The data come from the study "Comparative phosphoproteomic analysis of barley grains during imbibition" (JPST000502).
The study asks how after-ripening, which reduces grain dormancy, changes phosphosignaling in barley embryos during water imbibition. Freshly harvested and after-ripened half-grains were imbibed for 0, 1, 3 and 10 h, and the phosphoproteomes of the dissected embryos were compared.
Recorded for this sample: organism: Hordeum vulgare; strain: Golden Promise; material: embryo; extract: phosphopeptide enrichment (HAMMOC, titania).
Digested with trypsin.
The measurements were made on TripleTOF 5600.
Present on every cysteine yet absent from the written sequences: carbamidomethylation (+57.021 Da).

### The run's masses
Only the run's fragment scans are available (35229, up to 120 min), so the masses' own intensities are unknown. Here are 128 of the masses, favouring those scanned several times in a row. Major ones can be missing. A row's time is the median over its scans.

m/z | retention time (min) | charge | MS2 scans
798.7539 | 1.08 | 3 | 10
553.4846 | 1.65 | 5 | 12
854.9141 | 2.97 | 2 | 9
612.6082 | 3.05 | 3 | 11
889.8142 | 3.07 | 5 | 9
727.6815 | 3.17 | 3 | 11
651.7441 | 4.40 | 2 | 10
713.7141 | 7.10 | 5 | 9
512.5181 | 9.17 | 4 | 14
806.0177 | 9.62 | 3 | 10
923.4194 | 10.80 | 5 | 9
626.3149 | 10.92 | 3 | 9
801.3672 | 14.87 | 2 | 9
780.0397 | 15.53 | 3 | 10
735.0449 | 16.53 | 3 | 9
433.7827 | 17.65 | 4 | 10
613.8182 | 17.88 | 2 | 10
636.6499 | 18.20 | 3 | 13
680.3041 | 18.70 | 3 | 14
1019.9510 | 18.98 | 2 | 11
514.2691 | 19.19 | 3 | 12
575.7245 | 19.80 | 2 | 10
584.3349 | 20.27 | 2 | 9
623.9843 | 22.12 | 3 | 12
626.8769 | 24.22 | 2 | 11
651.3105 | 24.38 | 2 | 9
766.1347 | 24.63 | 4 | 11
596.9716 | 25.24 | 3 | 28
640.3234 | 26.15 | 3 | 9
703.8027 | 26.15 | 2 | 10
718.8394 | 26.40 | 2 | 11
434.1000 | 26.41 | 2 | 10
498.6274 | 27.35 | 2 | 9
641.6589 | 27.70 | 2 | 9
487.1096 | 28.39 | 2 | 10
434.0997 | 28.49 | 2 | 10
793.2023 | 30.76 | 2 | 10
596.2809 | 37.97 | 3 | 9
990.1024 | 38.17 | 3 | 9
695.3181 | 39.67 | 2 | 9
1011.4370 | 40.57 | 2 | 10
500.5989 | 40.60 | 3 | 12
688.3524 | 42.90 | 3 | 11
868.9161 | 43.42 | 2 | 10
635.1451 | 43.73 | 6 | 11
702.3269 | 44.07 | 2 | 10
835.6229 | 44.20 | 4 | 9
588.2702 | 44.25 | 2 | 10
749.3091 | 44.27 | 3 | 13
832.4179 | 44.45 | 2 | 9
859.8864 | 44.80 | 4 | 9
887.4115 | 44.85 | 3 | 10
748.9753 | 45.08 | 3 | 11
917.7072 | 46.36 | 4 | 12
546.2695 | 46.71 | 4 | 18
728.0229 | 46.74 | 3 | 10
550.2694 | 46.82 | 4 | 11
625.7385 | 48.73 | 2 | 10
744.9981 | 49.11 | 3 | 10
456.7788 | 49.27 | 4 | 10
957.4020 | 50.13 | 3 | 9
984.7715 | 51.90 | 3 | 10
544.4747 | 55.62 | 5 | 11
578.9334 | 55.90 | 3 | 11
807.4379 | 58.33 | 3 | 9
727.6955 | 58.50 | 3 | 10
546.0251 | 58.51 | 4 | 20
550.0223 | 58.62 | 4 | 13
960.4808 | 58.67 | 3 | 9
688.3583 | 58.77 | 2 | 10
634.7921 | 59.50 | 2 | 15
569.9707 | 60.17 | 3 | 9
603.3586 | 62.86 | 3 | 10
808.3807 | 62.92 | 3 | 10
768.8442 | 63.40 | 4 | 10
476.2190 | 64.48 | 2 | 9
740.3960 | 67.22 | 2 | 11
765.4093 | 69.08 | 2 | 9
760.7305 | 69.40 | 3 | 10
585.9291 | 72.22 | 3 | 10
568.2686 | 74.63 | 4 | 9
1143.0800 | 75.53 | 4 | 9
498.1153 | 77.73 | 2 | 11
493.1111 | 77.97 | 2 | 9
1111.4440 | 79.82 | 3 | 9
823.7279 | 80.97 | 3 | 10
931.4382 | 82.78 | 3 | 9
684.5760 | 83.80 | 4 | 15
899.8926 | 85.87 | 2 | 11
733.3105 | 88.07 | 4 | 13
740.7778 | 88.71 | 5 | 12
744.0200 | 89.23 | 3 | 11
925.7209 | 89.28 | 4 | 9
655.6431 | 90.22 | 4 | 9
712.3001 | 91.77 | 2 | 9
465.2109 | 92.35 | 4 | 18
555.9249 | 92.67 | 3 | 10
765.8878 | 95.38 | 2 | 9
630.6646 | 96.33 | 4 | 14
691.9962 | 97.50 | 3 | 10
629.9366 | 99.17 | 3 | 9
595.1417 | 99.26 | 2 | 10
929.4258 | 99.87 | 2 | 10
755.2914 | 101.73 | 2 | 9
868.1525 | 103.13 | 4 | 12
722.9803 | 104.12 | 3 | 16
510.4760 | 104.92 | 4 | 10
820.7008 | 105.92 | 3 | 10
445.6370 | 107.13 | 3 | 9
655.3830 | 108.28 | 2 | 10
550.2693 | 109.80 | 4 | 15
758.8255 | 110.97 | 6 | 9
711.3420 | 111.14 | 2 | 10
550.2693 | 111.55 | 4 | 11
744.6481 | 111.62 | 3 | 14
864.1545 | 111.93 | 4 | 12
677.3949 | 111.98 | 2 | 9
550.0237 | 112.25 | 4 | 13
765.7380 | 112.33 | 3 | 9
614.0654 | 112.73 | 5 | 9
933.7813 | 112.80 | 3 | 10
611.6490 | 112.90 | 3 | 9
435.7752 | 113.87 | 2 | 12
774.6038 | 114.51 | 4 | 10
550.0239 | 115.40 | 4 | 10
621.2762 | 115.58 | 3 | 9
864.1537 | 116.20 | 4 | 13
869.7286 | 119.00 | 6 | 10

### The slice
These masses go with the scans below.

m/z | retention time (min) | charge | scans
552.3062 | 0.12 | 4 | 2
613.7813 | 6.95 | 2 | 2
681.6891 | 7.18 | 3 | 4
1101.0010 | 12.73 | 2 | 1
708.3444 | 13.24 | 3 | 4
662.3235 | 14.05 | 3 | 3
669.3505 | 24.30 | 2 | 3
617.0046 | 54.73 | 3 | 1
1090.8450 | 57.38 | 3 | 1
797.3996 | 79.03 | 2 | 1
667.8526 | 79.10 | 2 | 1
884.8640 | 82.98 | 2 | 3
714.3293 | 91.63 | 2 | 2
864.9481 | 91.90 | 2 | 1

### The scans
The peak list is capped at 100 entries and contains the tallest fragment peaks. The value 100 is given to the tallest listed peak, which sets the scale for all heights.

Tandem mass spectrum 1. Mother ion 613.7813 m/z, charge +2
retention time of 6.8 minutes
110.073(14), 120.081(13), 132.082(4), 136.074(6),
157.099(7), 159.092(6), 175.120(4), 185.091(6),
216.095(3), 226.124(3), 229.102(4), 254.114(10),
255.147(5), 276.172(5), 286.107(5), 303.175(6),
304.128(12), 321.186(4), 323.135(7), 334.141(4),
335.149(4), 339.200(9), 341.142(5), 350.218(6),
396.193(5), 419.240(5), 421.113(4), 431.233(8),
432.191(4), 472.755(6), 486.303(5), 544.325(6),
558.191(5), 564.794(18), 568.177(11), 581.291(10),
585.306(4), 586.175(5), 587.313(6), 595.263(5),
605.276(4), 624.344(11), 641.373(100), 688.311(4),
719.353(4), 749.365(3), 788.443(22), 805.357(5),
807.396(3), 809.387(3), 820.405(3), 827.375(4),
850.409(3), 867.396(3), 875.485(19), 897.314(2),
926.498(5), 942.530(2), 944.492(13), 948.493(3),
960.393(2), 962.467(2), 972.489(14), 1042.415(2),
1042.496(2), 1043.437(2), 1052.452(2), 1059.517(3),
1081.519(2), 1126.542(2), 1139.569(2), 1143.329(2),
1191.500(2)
Best match: SPS[Phospho]SFPLQQR (prob. 98%)
Assignments:
120.081  immonium F
157.099  a2+
175.120  y1+
185.091  b2+
254.114  b3-H3PO4+
303.175  y2+
321.186  y5++
341.142  b4-H3PO4+
421.113  b4-H2O+
431.233  y3+
472.755  y8-H3PO4++
544.325  y4+
564.794  precursor-H3PO4++
568.177  b5-H2O+
605.276  precursor-NH3++
624.344  y5-NH3+
641.373  y5+
788.443  y6+
875.485  y7+
944.492  y8-H3PO4+
1052.452  b9+

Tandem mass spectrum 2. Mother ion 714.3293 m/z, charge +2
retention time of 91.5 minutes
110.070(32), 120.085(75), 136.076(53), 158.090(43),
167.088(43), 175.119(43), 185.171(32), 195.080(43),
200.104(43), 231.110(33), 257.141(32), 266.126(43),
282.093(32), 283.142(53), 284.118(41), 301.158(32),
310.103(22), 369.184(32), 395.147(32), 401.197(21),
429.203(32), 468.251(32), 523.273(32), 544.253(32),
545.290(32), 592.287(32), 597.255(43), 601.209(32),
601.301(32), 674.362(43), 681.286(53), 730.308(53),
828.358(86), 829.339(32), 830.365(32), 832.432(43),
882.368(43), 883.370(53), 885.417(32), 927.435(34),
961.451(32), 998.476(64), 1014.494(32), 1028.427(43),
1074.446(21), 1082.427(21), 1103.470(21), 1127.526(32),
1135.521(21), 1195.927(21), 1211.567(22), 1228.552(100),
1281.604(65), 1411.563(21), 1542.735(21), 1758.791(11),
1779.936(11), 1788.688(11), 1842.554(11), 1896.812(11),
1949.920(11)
Best match: AQTEAVFHDGPQQ (prob. 99%)
Assignments:
110.070  immonium H
200.104  b2+
283.142  b3-H2O+
429.203  y4+
681.286  y6+
828.358  y7+
927.435  y8+
998.476  y9+
1127.526  y10+
1135.521  b11-H2O+
1228.552  y11+
1281.604  b12+

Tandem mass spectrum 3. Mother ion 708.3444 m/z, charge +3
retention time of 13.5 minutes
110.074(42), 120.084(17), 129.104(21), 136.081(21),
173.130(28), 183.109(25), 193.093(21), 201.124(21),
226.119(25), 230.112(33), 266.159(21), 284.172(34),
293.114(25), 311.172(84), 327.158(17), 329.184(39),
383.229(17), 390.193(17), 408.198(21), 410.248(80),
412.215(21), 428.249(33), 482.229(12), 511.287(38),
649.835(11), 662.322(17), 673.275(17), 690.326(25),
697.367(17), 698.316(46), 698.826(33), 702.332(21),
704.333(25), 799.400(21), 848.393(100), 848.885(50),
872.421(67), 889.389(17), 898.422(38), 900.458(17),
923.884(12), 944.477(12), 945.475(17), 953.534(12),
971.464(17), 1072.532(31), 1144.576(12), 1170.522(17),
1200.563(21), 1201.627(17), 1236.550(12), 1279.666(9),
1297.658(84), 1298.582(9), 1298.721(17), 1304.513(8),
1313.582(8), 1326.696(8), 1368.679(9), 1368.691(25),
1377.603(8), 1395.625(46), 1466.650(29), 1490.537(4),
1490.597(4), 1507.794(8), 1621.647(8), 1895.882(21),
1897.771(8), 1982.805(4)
Best match: GAVTVTQAPGATVVS[Phospho]YQEHK (prob. 98%)
Assignments:
110.074  immonium H
201.124  internal VT
226.119  internal APG
230.112  internal TQ
266.159  y2-H2O+
284.172  y2+
311.172  b4-H2O+
329.184  b4+
428.249  b5+
511.287  b6-H2O+
698.316  y12++
702.332  precursor-H2O+++
704.333  y5+
799.400  y15-H3PO4++
848.393  y15++
872.421  y7-H3PO4+
1072.532  y9-H3PO4+
1170.522  y9+
1297.658  y12-H3PO4+
1298.582  y11+
1368.691  y13-H3PO4+
1377.603  y12-H2O+
1395.625  y12+
1466.650  y13+
1895.882  y17+

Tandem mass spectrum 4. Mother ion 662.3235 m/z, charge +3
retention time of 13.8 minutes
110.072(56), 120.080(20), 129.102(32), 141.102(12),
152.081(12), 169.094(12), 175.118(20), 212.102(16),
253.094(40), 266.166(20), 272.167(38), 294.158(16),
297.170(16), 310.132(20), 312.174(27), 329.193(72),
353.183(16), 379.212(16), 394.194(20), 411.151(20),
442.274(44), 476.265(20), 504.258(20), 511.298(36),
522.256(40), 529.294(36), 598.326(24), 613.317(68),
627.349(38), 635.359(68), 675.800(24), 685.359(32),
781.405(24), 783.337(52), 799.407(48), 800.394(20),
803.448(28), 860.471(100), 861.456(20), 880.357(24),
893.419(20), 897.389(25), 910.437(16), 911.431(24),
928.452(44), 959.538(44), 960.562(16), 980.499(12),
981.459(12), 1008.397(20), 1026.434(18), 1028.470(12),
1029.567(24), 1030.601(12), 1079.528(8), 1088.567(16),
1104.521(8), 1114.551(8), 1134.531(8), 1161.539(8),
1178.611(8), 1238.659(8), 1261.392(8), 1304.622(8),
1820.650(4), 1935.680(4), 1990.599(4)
Best match: IVGHDIPAGVENSSS[Phospho]LGPR (prob. 95%)
Assignments:
110.072  immonium H
175.118  y1+
253.094  internal HD
272.167  y2+
294.158  internal VGH
329.193  y3+
442.274  y4+
504.258  b5-H2O+
511.298  y5-H3PO4+
598.326  y6-H3PO4+
635.359  b6+
675.800  y13++
685.359  y7-H3PO4+
783.337  y7+
799.407  y8-H3PO4+
803.448  b8+
860.471  b9+
880.357  y8-NH3+
897.389  y8+
928.452  y9-H3PO4+
959.538  b10+
1008.397  y9-H2O+
1026.434  y9+
1088.567  b11+

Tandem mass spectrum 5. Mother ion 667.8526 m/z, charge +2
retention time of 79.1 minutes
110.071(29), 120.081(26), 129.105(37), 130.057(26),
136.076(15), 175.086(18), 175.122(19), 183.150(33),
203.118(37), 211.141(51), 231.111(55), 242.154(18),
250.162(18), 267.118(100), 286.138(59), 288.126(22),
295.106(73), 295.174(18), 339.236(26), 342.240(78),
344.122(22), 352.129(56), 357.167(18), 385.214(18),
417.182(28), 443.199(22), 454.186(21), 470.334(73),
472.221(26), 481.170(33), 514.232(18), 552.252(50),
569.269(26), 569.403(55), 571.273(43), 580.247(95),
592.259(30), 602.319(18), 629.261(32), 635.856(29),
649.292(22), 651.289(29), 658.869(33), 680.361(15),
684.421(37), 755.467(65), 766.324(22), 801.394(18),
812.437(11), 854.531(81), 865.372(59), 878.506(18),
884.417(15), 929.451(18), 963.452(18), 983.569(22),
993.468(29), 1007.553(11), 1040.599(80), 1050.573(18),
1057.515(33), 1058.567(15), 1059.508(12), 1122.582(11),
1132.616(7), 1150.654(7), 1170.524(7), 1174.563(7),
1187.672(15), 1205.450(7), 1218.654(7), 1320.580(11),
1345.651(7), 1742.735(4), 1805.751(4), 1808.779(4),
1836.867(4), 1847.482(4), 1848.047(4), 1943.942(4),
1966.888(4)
Best match: M[Oxidation]FGEVADVKPLL (prob. 99%)
Assignments:
120.081  immonium F
231.111  b2-CH4SO+
267.118  a2+
286.138  internal GEV
295.106  b2+
342.240  y3+
352.129  b3+
470.334  y4+
481.170  b4+
552.252  a5+
569.403  y5+
580.247  b5+
602.319  b11++
635.856  precursor-CH4SO++
651.289  b6+
684.421  y6+
755.467  y7+
854.531  y8+
865.372  b8+
983.569  y9+
993.468  b9+
1040.599  y10+
1187.672  y11+

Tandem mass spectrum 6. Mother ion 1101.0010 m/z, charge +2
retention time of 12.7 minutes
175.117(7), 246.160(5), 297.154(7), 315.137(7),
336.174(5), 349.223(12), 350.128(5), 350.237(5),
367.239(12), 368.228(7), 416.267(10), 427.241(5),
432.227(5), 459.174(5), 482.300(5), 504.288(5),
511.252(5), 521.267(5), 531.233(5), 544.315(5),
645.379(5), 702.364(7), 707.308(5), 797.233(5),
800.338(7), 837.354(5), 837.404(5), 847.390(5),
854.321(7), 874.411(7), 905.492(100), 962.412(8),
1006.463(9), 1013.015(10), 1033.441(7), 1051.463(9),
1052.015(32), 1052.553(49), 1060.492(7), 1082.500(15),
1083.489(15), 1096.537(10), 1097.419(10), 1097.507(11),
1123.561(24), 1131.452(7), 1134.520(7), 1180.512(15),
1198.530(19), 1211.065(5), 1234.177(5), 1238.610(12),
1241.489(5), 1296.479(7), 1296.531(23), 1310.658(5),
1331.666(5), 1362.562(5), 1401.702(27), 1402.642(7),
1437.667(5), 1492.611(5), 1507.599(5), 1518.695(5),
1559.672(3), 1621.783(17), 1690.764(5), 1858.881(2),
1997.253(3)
Best match: ELLGS[Phospho]GYYDAFPYTQGLAR (prob. 98%)
Assignments:
175.117  y1+
246.160  y2+
416.267  y4+
544.315  y5+
645.379  y6+
702.364  b7-H3PO4+
800.338  b7+
874.411  y16-H3PO4++
905.492  y8+
1051.463  b10-H3PO4+
1052.015  precursor-H3PO4++
1052.553  y9+
1131.452  b10-H2O+
1198.530  b11-H3PO4+
1238.610  y11+
1296.531  b11+
1401.702  y12+
1621.783  y14+
1690.764  y15-H3PO4+

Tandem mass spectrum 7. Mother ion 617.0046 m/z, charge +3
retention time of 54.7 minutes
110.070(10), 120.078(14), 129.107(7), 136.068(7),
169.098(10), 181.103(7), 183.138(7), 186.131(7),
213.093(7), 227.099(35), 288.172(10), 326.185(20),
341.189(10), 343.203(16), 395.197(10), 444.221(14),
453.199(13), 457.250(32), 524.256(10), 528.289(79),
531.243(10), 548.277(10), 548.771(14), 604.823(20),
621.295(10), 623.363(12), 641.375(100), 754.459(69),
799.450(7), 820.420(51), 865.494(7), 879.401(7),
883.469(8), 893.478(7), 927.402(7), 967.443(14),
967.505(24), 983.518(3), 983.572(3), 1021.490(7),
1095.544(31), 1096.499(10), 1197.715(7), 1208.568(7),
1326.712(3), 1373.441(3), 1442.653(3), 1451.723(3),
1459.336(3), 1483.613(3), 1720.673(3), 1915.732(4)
Best match: KAPEPEPAFQILANPAR (prob. 99%)
Assignments:
120.078  immonium F
169.098  internal AP
326.185  y3-NH3+
343.203  y3+
444.221  internal PAFQ
453.199  internal PEPE
457.250  y4+
528.289  y5+
548.277  b10++
604.823  b11++
641.375  y6+
754.459  y7+
820.420  b8+
865.494  y8-NH3+
967.505  b9+
1095.544  b10+
1326.712  y12+

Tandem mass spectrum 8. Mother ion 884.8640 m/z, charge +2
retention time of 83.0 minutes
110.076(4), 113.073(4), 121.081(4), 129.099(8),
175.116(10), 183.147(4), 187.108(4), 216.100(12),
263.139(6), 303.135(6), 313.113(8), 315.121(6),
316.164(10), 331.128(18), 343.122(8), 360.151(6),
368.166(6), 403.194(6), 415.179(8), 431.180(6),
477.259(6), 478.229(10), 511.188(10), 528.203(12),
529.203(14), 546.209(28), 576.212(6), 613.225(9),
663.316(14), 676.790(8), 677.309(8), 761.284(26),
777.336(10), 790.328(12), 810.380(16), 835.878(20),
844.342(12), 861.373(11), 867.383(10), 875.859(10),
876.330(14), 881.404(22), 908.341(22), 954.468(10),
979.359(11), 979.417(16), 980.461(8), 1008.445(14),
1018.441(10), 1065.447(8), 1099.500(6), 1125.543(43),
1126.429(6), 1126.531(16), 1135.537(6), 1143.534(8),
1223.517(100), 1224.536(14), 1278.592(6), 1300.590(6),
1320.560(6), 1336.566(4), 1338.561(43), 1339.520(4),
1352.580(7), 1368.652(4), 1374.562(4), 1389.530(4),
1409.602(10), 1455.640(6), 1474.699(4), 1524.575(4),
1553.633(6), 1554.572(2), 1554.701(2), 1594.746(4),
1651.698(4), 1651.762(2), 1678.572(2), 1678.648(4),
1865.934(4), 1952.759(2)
Best match: TNSGADPFAFGQDS[Phospho]FK (prob. 99%)
Assignments:
216.100  b2+
303.135  b3+
316.164  internal PFA
331.128  internal SGAD
343.122  b4-NH3+
360.151  b4+
478.229  y4-H3PO4+
528.203  b6-H2O+
546.209  b6+
576.212  y4+
663.316  y6-H3PO4+
761.284  y6+
790.328  b8+
810.380  y7-H3PO4+
835.878  precursor-H3PO4++
844.342  b9-NH3+
861.373  b9+
875.859  precursor-H2O++
881.404  y8-H3PO4+
908.341  y7+
1008.445  b10+
1065.447  b11+
1125.543  y10-H3PO4+
1223.517  y10+
1338.561  y11+
1409.602  y12+
1455.640  y14-H3PO4+
1553.633  y14+

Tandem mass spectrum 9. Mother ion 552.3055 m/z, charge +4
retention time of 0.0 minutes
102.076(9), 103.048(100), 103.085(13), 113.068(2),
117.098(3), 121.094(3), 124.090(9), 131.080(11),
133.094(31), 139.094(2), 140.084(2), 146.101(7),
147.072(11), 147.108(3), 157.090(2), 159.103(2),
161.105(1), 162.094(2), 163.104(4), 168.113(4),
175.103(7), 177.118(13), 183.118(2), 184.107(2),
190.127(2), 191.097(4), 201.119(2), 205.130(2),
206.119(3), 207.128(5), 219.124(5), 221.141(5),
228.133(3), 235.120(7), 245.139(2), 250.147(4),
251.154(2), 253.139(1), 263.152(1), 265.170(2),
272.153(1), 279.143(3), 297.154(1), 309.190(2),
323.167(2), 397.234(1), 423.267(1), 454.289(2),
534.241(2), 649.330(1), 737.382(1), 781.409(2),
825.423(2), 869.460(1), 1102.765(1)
Best match: no peptide assigned

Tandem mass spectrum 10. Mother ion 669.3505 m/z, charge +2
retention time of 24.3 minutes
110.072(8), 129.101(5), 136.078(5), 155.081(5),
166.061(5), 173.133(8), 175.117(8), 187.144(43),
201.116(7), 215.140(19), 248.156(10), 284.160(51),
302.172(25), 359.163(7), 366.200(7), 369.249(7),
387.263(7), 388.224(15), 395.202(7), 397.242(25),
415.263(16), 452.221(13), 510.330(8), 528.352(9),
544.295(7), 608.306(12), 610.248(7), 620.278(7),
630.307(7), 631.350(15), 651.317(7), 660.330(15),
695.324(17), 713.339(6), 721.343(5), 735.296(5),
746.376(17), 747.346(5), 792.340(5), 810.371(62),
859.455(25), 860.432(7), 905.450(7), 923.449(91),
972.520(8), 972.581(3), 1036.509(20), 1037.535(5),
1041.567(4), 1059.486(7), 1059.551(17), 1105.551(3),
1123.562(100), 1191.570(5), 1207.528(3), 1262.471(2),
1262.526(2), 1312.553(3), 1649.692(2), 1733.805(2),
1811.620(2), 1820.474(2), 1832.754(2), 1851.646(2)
Best match: TLSIIDSGVGM[Oxidation]TK (prob. 99%)
Assignments:
187.144  a2+
215.140  b2+
248.156  y2+
284.160  b3-H2O+
302.172  b3+
387.263  a4+
388.224  y4-CH4SO+
395.202  y3+
397.242  b4-H2O+
415.263  b4+
452.221  y4+
510.330  b5-H2O+
608.306  y6+
746.376  y8-CH4SO+
792.340  y8-H2O+
810.371  y8+
859.455  y9-CH4SO+
905.450  y9-H2O+
923.449  y9+
1105.551  y11-H2O+
1123.562  y11+
1191.570  b12+

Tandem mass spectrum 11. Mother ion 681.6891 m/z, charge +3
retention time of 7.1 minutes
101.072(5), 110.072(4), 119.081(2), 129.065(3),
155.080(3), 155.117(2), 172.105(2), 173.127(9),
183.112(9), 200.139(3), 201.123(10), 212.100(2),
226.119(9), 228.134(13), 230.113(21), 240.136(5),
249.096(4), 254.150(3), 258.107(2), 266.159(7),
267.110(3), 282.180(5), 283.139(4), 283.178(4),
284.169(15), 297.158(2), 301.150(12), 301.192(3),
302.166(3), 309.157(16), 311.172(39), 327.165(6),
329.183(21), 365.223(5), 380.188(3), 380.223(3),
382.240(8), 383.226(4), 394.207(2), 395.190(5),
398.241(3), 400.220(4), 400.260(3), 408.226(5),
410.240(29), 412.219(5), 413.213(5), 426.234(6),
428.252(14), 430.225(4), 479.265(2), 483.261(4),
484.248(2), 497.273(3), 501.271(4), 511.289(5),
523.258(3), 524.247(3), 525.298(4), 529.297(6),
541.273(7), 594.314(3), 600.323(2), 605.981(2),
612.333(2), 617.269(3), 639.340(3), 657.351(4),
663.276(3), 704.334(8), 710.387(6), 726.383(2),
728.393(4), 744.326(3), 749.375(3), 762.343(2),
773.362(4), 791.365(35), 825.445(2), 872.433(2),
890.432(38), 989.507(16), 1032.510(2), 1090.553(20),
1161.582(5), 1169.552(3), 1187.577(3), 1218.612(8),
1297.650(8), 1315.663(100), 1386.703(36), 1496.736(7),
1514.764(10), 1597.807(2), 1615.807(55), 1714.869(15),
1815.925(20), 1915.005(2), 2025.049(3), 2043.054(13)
Compared with scan 3, this peptide measures about 79.97 Da lighter. The peaks in common include scan 3's b4+, b5+, y2+ and y5+. Shifted by that mass: that scan's y9+ to 1090.553, y11+ to 1218.612, y12+ to 1315.663, y13+ to 1386.703, y17+ to 1815.925.
Best match: GAVTVTQAPGATVVSYQEHK (prob. 99%)
Assignments:
101.072  a2+
110.072  immonium H
129.065  b2+
155.080  internal PG
173.127  internal VT-CO
183.112  internal VT-H2O
200.139  a3+
201.123  internal VT
226.119  internal APG
228.134  b3+
230.113  internal TQ
249.096  internal EH-H2O
258.107  internal QE
266.159  y2-H2O+
267.110  internal EH
283.139  internal TQA-H2O
284.169  y2+
297.158  internal QAP
301.150  internal TQA
311.172  b4-H2O+
327.165  internal PGAT
329.183  b4+
400.220  internal VTQA
410.240  b5-H2O+
413.213  y3+
426.234  internal PGATV
428.252  b5+
511.289  b6-H2O+
523.258  y4-H2O+
524.247  y4-NH3+
529.297  b6+
541.273  y4+
605.981  y17+++
639.340  b7-H2O+
657.351  b7+
704.334  y5+
710.387  b8-H2O+
728.393  b8+
749.375  y14-NH3++
773.362  y6-H2O+
791.365  y6+
825.445  b9+
872.433  y7-H2O+
890.432  y7+
989.507  y8+
1090.553  y9+
1161.582  y10+
1218.612  y11+
1297.650  y12-H2O+
1315.663  y12+
1386.703  y13+
1496.736  y14-H2O+
1514.764  y14+
1597.807  y15-H2O+
1615.807  y15+
1714.869  y16+
1815.925  y17+
1915.005  y18+
2043.054  precursor+

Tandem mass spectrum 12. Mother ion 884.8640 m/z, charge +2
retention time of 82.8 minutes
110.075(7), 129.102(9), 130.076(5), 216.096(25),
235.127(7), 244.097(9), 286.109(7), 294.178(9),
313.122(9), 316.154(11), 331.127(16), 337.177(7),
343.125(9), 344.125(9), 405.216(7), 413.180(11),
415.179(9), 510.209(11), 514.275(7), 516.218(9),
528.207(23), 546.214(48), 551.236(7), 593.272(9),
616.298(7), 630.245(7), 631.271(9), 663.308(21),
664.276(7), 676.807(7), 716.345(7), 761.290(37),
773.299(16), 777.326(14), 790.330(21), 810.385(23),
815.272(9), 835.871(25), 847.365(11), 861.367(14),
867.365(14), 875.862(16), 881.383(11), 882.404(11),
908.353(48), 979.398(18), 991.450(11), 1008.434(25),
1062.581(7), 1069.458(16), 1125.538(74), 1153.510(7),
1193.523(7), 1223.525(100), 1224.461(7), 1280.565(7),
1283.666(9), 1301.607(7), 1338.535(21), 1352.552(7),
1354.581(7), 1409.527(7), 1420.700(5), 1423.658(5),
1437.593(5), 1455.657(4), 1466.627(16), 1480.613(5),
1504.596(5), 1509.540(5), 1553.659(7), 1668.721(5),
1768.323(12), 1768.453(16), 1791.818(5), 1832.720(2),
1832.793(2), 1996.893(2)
The same precursor as scan 8 and at about the same time. Recurring here: scan 8's b8+, b9+, b10+, y6+, y7+, y10+, y11+ and y14+.
Best match: TNSGADPFAFGQDS[Phospho]FK (prob. 99%)
Assignments:
129.102  y1-H2O+
216.096  b2+
286.109  b3-NH3+
294.178  y2+
343.125  b4-NH3+
413.180  b5-H2O+
528.207  b6-H2O+
546.214  b6+
663.308  y6-H3PO4+
761.290  y6+
773.299  b8-NH3+
777.326  y14++
790.330  b8+
810.385  y7-H3PO4+
835.871  precursor-H3PO4++
861.367  b9+
875.862  precursor-H2O++
908.353  y7+
979.398  y8+
1008.434  b10+
1125.538  y10-H3PO4+
1193.523  b12+
1223.525  y10+
1338.535  y11+
1455.657  y14-H3PO4+
1466.627  y13+
1553.659  y14+

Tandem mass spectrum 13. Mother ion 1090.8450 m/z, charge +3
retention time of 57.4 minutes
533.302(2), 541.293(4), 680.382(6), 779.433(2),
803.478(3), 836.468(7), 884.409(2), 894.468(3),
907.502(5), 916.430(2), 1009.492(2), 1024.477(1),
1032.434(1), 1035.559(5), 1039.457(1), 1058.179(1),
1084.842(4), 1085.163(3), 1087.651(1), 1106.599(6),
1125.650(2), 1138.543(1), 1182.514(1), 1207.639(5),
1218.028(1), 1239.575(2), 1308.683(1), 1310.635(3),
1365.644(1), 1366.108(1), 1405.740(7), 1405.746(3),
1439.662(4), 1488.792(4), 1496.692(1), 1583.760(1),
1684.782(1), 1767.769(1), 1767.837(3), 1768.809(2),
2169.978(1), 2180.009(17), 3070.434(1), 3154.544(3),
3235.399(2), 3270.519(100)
Best match: LSPKDPQQDETAEGSTT[Phospho]PTTAQAGVFGSLTR (prob. 85%) or LSPKDPQQDETAEGS[Phospho]TTPTTAQAGVFGSLTR (prob. 5%)
The site of the modification is ambiguous.
Assignments for the first candidate:
533.302  y5+
541.293  b5+
680.382  y6+
779.433  y7+
836.468  y8+
884.409  b17-H3PO4++
894.468  b8+
907.502  y9+
916.430  y18++
1009.492  b9+
1032.434  b19++
1035.559  y10+
1058.179  precursor-H3PO4+++
1084.842  precursor-H2O+++
1085.163  precursor-NH3+++
1106.599  y11+
1138.543  b10+
1182.514  b22++
1207.639  y12+
1218.028  b23++
1239.575  b11+
1308.683  y13+
1310.635  b12+
1365.644  y26++
1405.746  y14+
1439.662  b13+
1488.792  y15-H3PO4+
1496.692  b14+
1684.782  b16+
1767.837  b17-H3PO4+
3070.434  y29+
3270.519  precursor+

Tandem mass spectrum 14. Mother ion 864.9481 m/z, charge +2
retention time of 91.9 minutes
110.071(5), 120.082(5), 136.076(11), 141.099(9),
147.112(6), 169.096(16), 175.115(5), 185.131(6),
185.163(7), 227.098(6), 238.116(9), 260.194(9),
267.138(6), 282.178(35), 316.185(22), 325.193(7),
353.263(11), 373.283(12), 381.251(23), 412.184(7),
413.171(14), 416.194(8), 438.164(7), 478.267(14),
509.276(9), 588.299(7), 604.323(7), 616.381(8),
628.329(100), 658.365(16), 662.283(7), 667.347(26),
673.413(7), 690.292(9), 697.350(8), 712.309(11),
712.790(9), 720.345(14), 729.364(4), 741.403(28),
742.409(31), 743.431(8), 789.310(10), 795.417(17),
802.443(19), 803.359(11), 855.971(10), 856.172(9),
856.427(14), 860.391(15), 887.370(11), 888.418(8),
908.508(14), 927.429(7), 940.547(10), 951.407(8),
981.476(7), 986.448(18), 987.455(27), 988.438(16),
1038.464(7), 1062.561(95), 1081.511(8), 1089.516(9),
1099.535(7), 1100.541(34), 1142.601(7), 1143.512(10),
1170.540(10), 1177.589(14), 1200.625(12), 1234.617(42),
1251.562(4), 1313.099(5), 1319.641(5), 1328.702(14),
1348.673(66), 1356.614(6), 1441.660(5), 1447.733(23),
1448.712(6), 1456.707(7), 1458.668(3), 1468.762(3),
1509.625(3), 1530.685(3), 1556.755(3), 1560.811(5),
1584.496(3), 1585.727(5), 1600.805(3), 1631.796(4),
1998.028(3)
Best match: PALVNGDPYEGGWIIK (prob. 99%)
Assignments:
136.076  immonium Y
147.112  y1+
169.096  b2+
260.194  y2+
282.178  b3+
373.283  y3+
381.251  b4+
478.267  b5-NH3+
616.381  y5+
667.347  b7+
673.413  y6+
690.292  internal PYEGGW
802.443  y7+
856.427  precursor-NH3++
1062.561  y9+
1170.540  b12+
1177.589  y10+
1234.617  y11+
1348.673  y12+
1356.614  b13+
1447.733  y13+
1560.811  y14+

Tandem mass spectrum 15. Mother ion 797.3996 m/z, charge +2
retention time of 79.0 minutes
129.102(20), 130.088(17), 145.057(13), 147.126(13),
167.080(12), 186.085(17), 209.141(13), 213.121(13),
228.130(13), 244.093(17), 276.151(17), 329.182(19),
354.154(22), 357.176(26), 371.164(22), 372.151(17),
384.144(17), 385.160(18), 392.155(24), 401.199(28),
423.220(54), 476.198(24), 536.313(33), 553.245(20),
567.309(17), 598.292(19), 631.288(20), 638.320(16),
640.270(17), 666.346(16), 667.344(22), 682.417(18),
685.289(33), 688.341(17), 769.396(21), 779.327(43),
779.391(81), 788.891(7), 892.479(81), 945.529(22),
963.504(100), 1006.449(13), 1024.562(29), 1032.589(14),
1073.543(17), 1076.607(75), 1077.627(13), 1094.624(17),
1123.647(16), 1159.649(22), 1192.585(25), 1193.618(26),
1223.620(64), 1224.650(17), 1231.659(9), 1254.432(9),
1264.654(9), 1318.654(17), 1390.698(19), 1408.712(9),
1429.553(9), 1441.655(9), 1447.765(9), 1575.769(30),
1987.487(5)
Best match: ANGQM[Oxidation]LAINEIFEK (prob. 99%)
Assignments:
129.102  y1-H2O+
130.088  y1-NH3+
186.085  b2+
244.093  internal NE
276.151  y2+
357.176  internal INE
371.164  b4+
423.220  y3+
536.313  y4+
631.288  b6+
638.320  b7-CH4SO+
667.344  y11-H2O++
685.289  b7-NH3+
779.391  y6+
788.891  precursor-NH3++
892.479  y7+
963.504  y8+
1076.607  y9+
1223.620  y10+
1318.654  b12+
1390.698  y12-H2O+
1408.712  y12+

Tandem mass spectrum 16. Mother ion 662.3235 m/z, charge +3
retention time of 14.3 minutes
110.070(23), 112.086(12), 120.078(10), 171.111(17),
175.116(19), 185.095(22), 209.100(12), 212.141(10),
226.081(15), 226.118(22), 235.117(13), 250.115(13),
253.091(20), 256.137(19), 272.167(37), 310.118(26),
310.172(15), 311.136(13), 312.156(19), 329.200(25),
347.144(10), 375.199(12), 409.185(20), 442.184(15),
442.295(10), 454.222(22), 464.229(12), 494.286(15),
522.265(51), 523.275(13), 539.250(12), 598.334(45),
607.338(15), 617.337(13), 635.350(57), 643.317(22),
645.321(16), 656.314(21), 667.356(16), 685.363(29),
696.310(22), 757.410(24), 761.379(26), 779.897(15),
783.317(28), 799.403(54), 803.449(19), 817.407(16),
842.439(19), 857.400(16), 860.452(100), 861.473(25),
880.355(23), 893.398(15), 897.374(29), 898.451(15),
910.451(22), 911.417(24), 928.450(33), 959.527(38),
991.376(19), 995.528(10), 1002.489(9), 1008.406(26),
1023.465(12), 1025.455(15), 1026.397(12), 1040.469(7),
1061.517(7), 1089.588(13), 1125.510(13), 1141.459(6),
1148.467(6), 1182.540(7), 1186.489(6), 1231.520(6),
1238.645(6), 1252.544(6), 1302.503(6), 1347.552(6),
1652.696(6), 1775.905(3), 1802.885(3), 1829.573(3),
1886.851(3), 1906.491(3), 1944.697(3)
The same precursor as scan 4. Recurring here: that scan's b6+, b8+, b9+, b10+, y1+, y2+, y3+ and y8+.
Best match: IVGHDIPAGVENSSS[Phospho]LGPR (prob. 65%) or IVGHDIPAGVENSS[Phospho]SLGPR (prob. 35%)
The site of the modification is ambiguous.
Assignments for the first candidate:
110.070  immonium H
112.086  immonium R-NH3
171.111  internal LG
175.116  y1+
226.118  internal PAG
253.091  internal HD
272.167  y2+
329.200  y3+
409.185  internal VGHD
522.265  b5+
598.334  y6-H3PO4+
617.337  b6-H2O+
635.350  b6+
645.321  b13++
656.314  precursor-H2O+++
685.363  y7-H3PO4+
696.310  y6+
779.897  b16-H3PO4++
799.403  y8-H3PO4+
803.449  b8+
842.439  b9-H2O+
857.400  b17++
860.452  b9+
880.355  y8-NH3+
897.374  y8+
928.450  y9-H3PO4+
959.527  b10+
1008.406  y9-H2O+
1125.510  y10+

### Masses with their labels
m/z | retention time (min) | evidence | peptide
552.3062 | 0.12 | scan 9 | unknown
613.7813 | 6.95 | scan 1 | SPS[Phospho]SFPLQQR
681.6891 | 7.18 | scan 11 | GAVTVTQAPGATVVSYQEHK
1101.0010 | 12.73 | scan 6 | ELLGS[Phospho]GYYDAFPYTQGLAR
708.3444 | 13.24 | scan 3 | GAVTVTQAPGATVVS[Phospho]YQEHK
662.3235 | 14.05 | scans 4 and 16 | IVGHDIPAGVENSSS[Phospho]LGPR
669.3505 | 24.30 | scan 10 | TLSIIDSGVGM[Oxidation]TK
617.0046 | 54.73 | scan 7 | KAPEPEPAFQILANPAR
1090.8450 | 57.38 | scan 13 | LSPKDPQQDETAEGSTT[Phospho]PTTAQAGVFGSLTR (site uncertain)
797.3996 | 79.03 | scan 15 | ANGQM[Oxidation]LAINEIFEK
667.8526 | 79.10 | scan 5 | M[Oxidation]FGEVADVKPLL
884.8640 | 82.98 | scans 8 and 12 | TNSGADPFAFGQDS[Phospho]FK
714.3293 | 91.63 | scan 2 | AQTEAVFHDGPQQ
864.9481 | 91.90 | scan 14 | PALVNGDPYEGGWIIK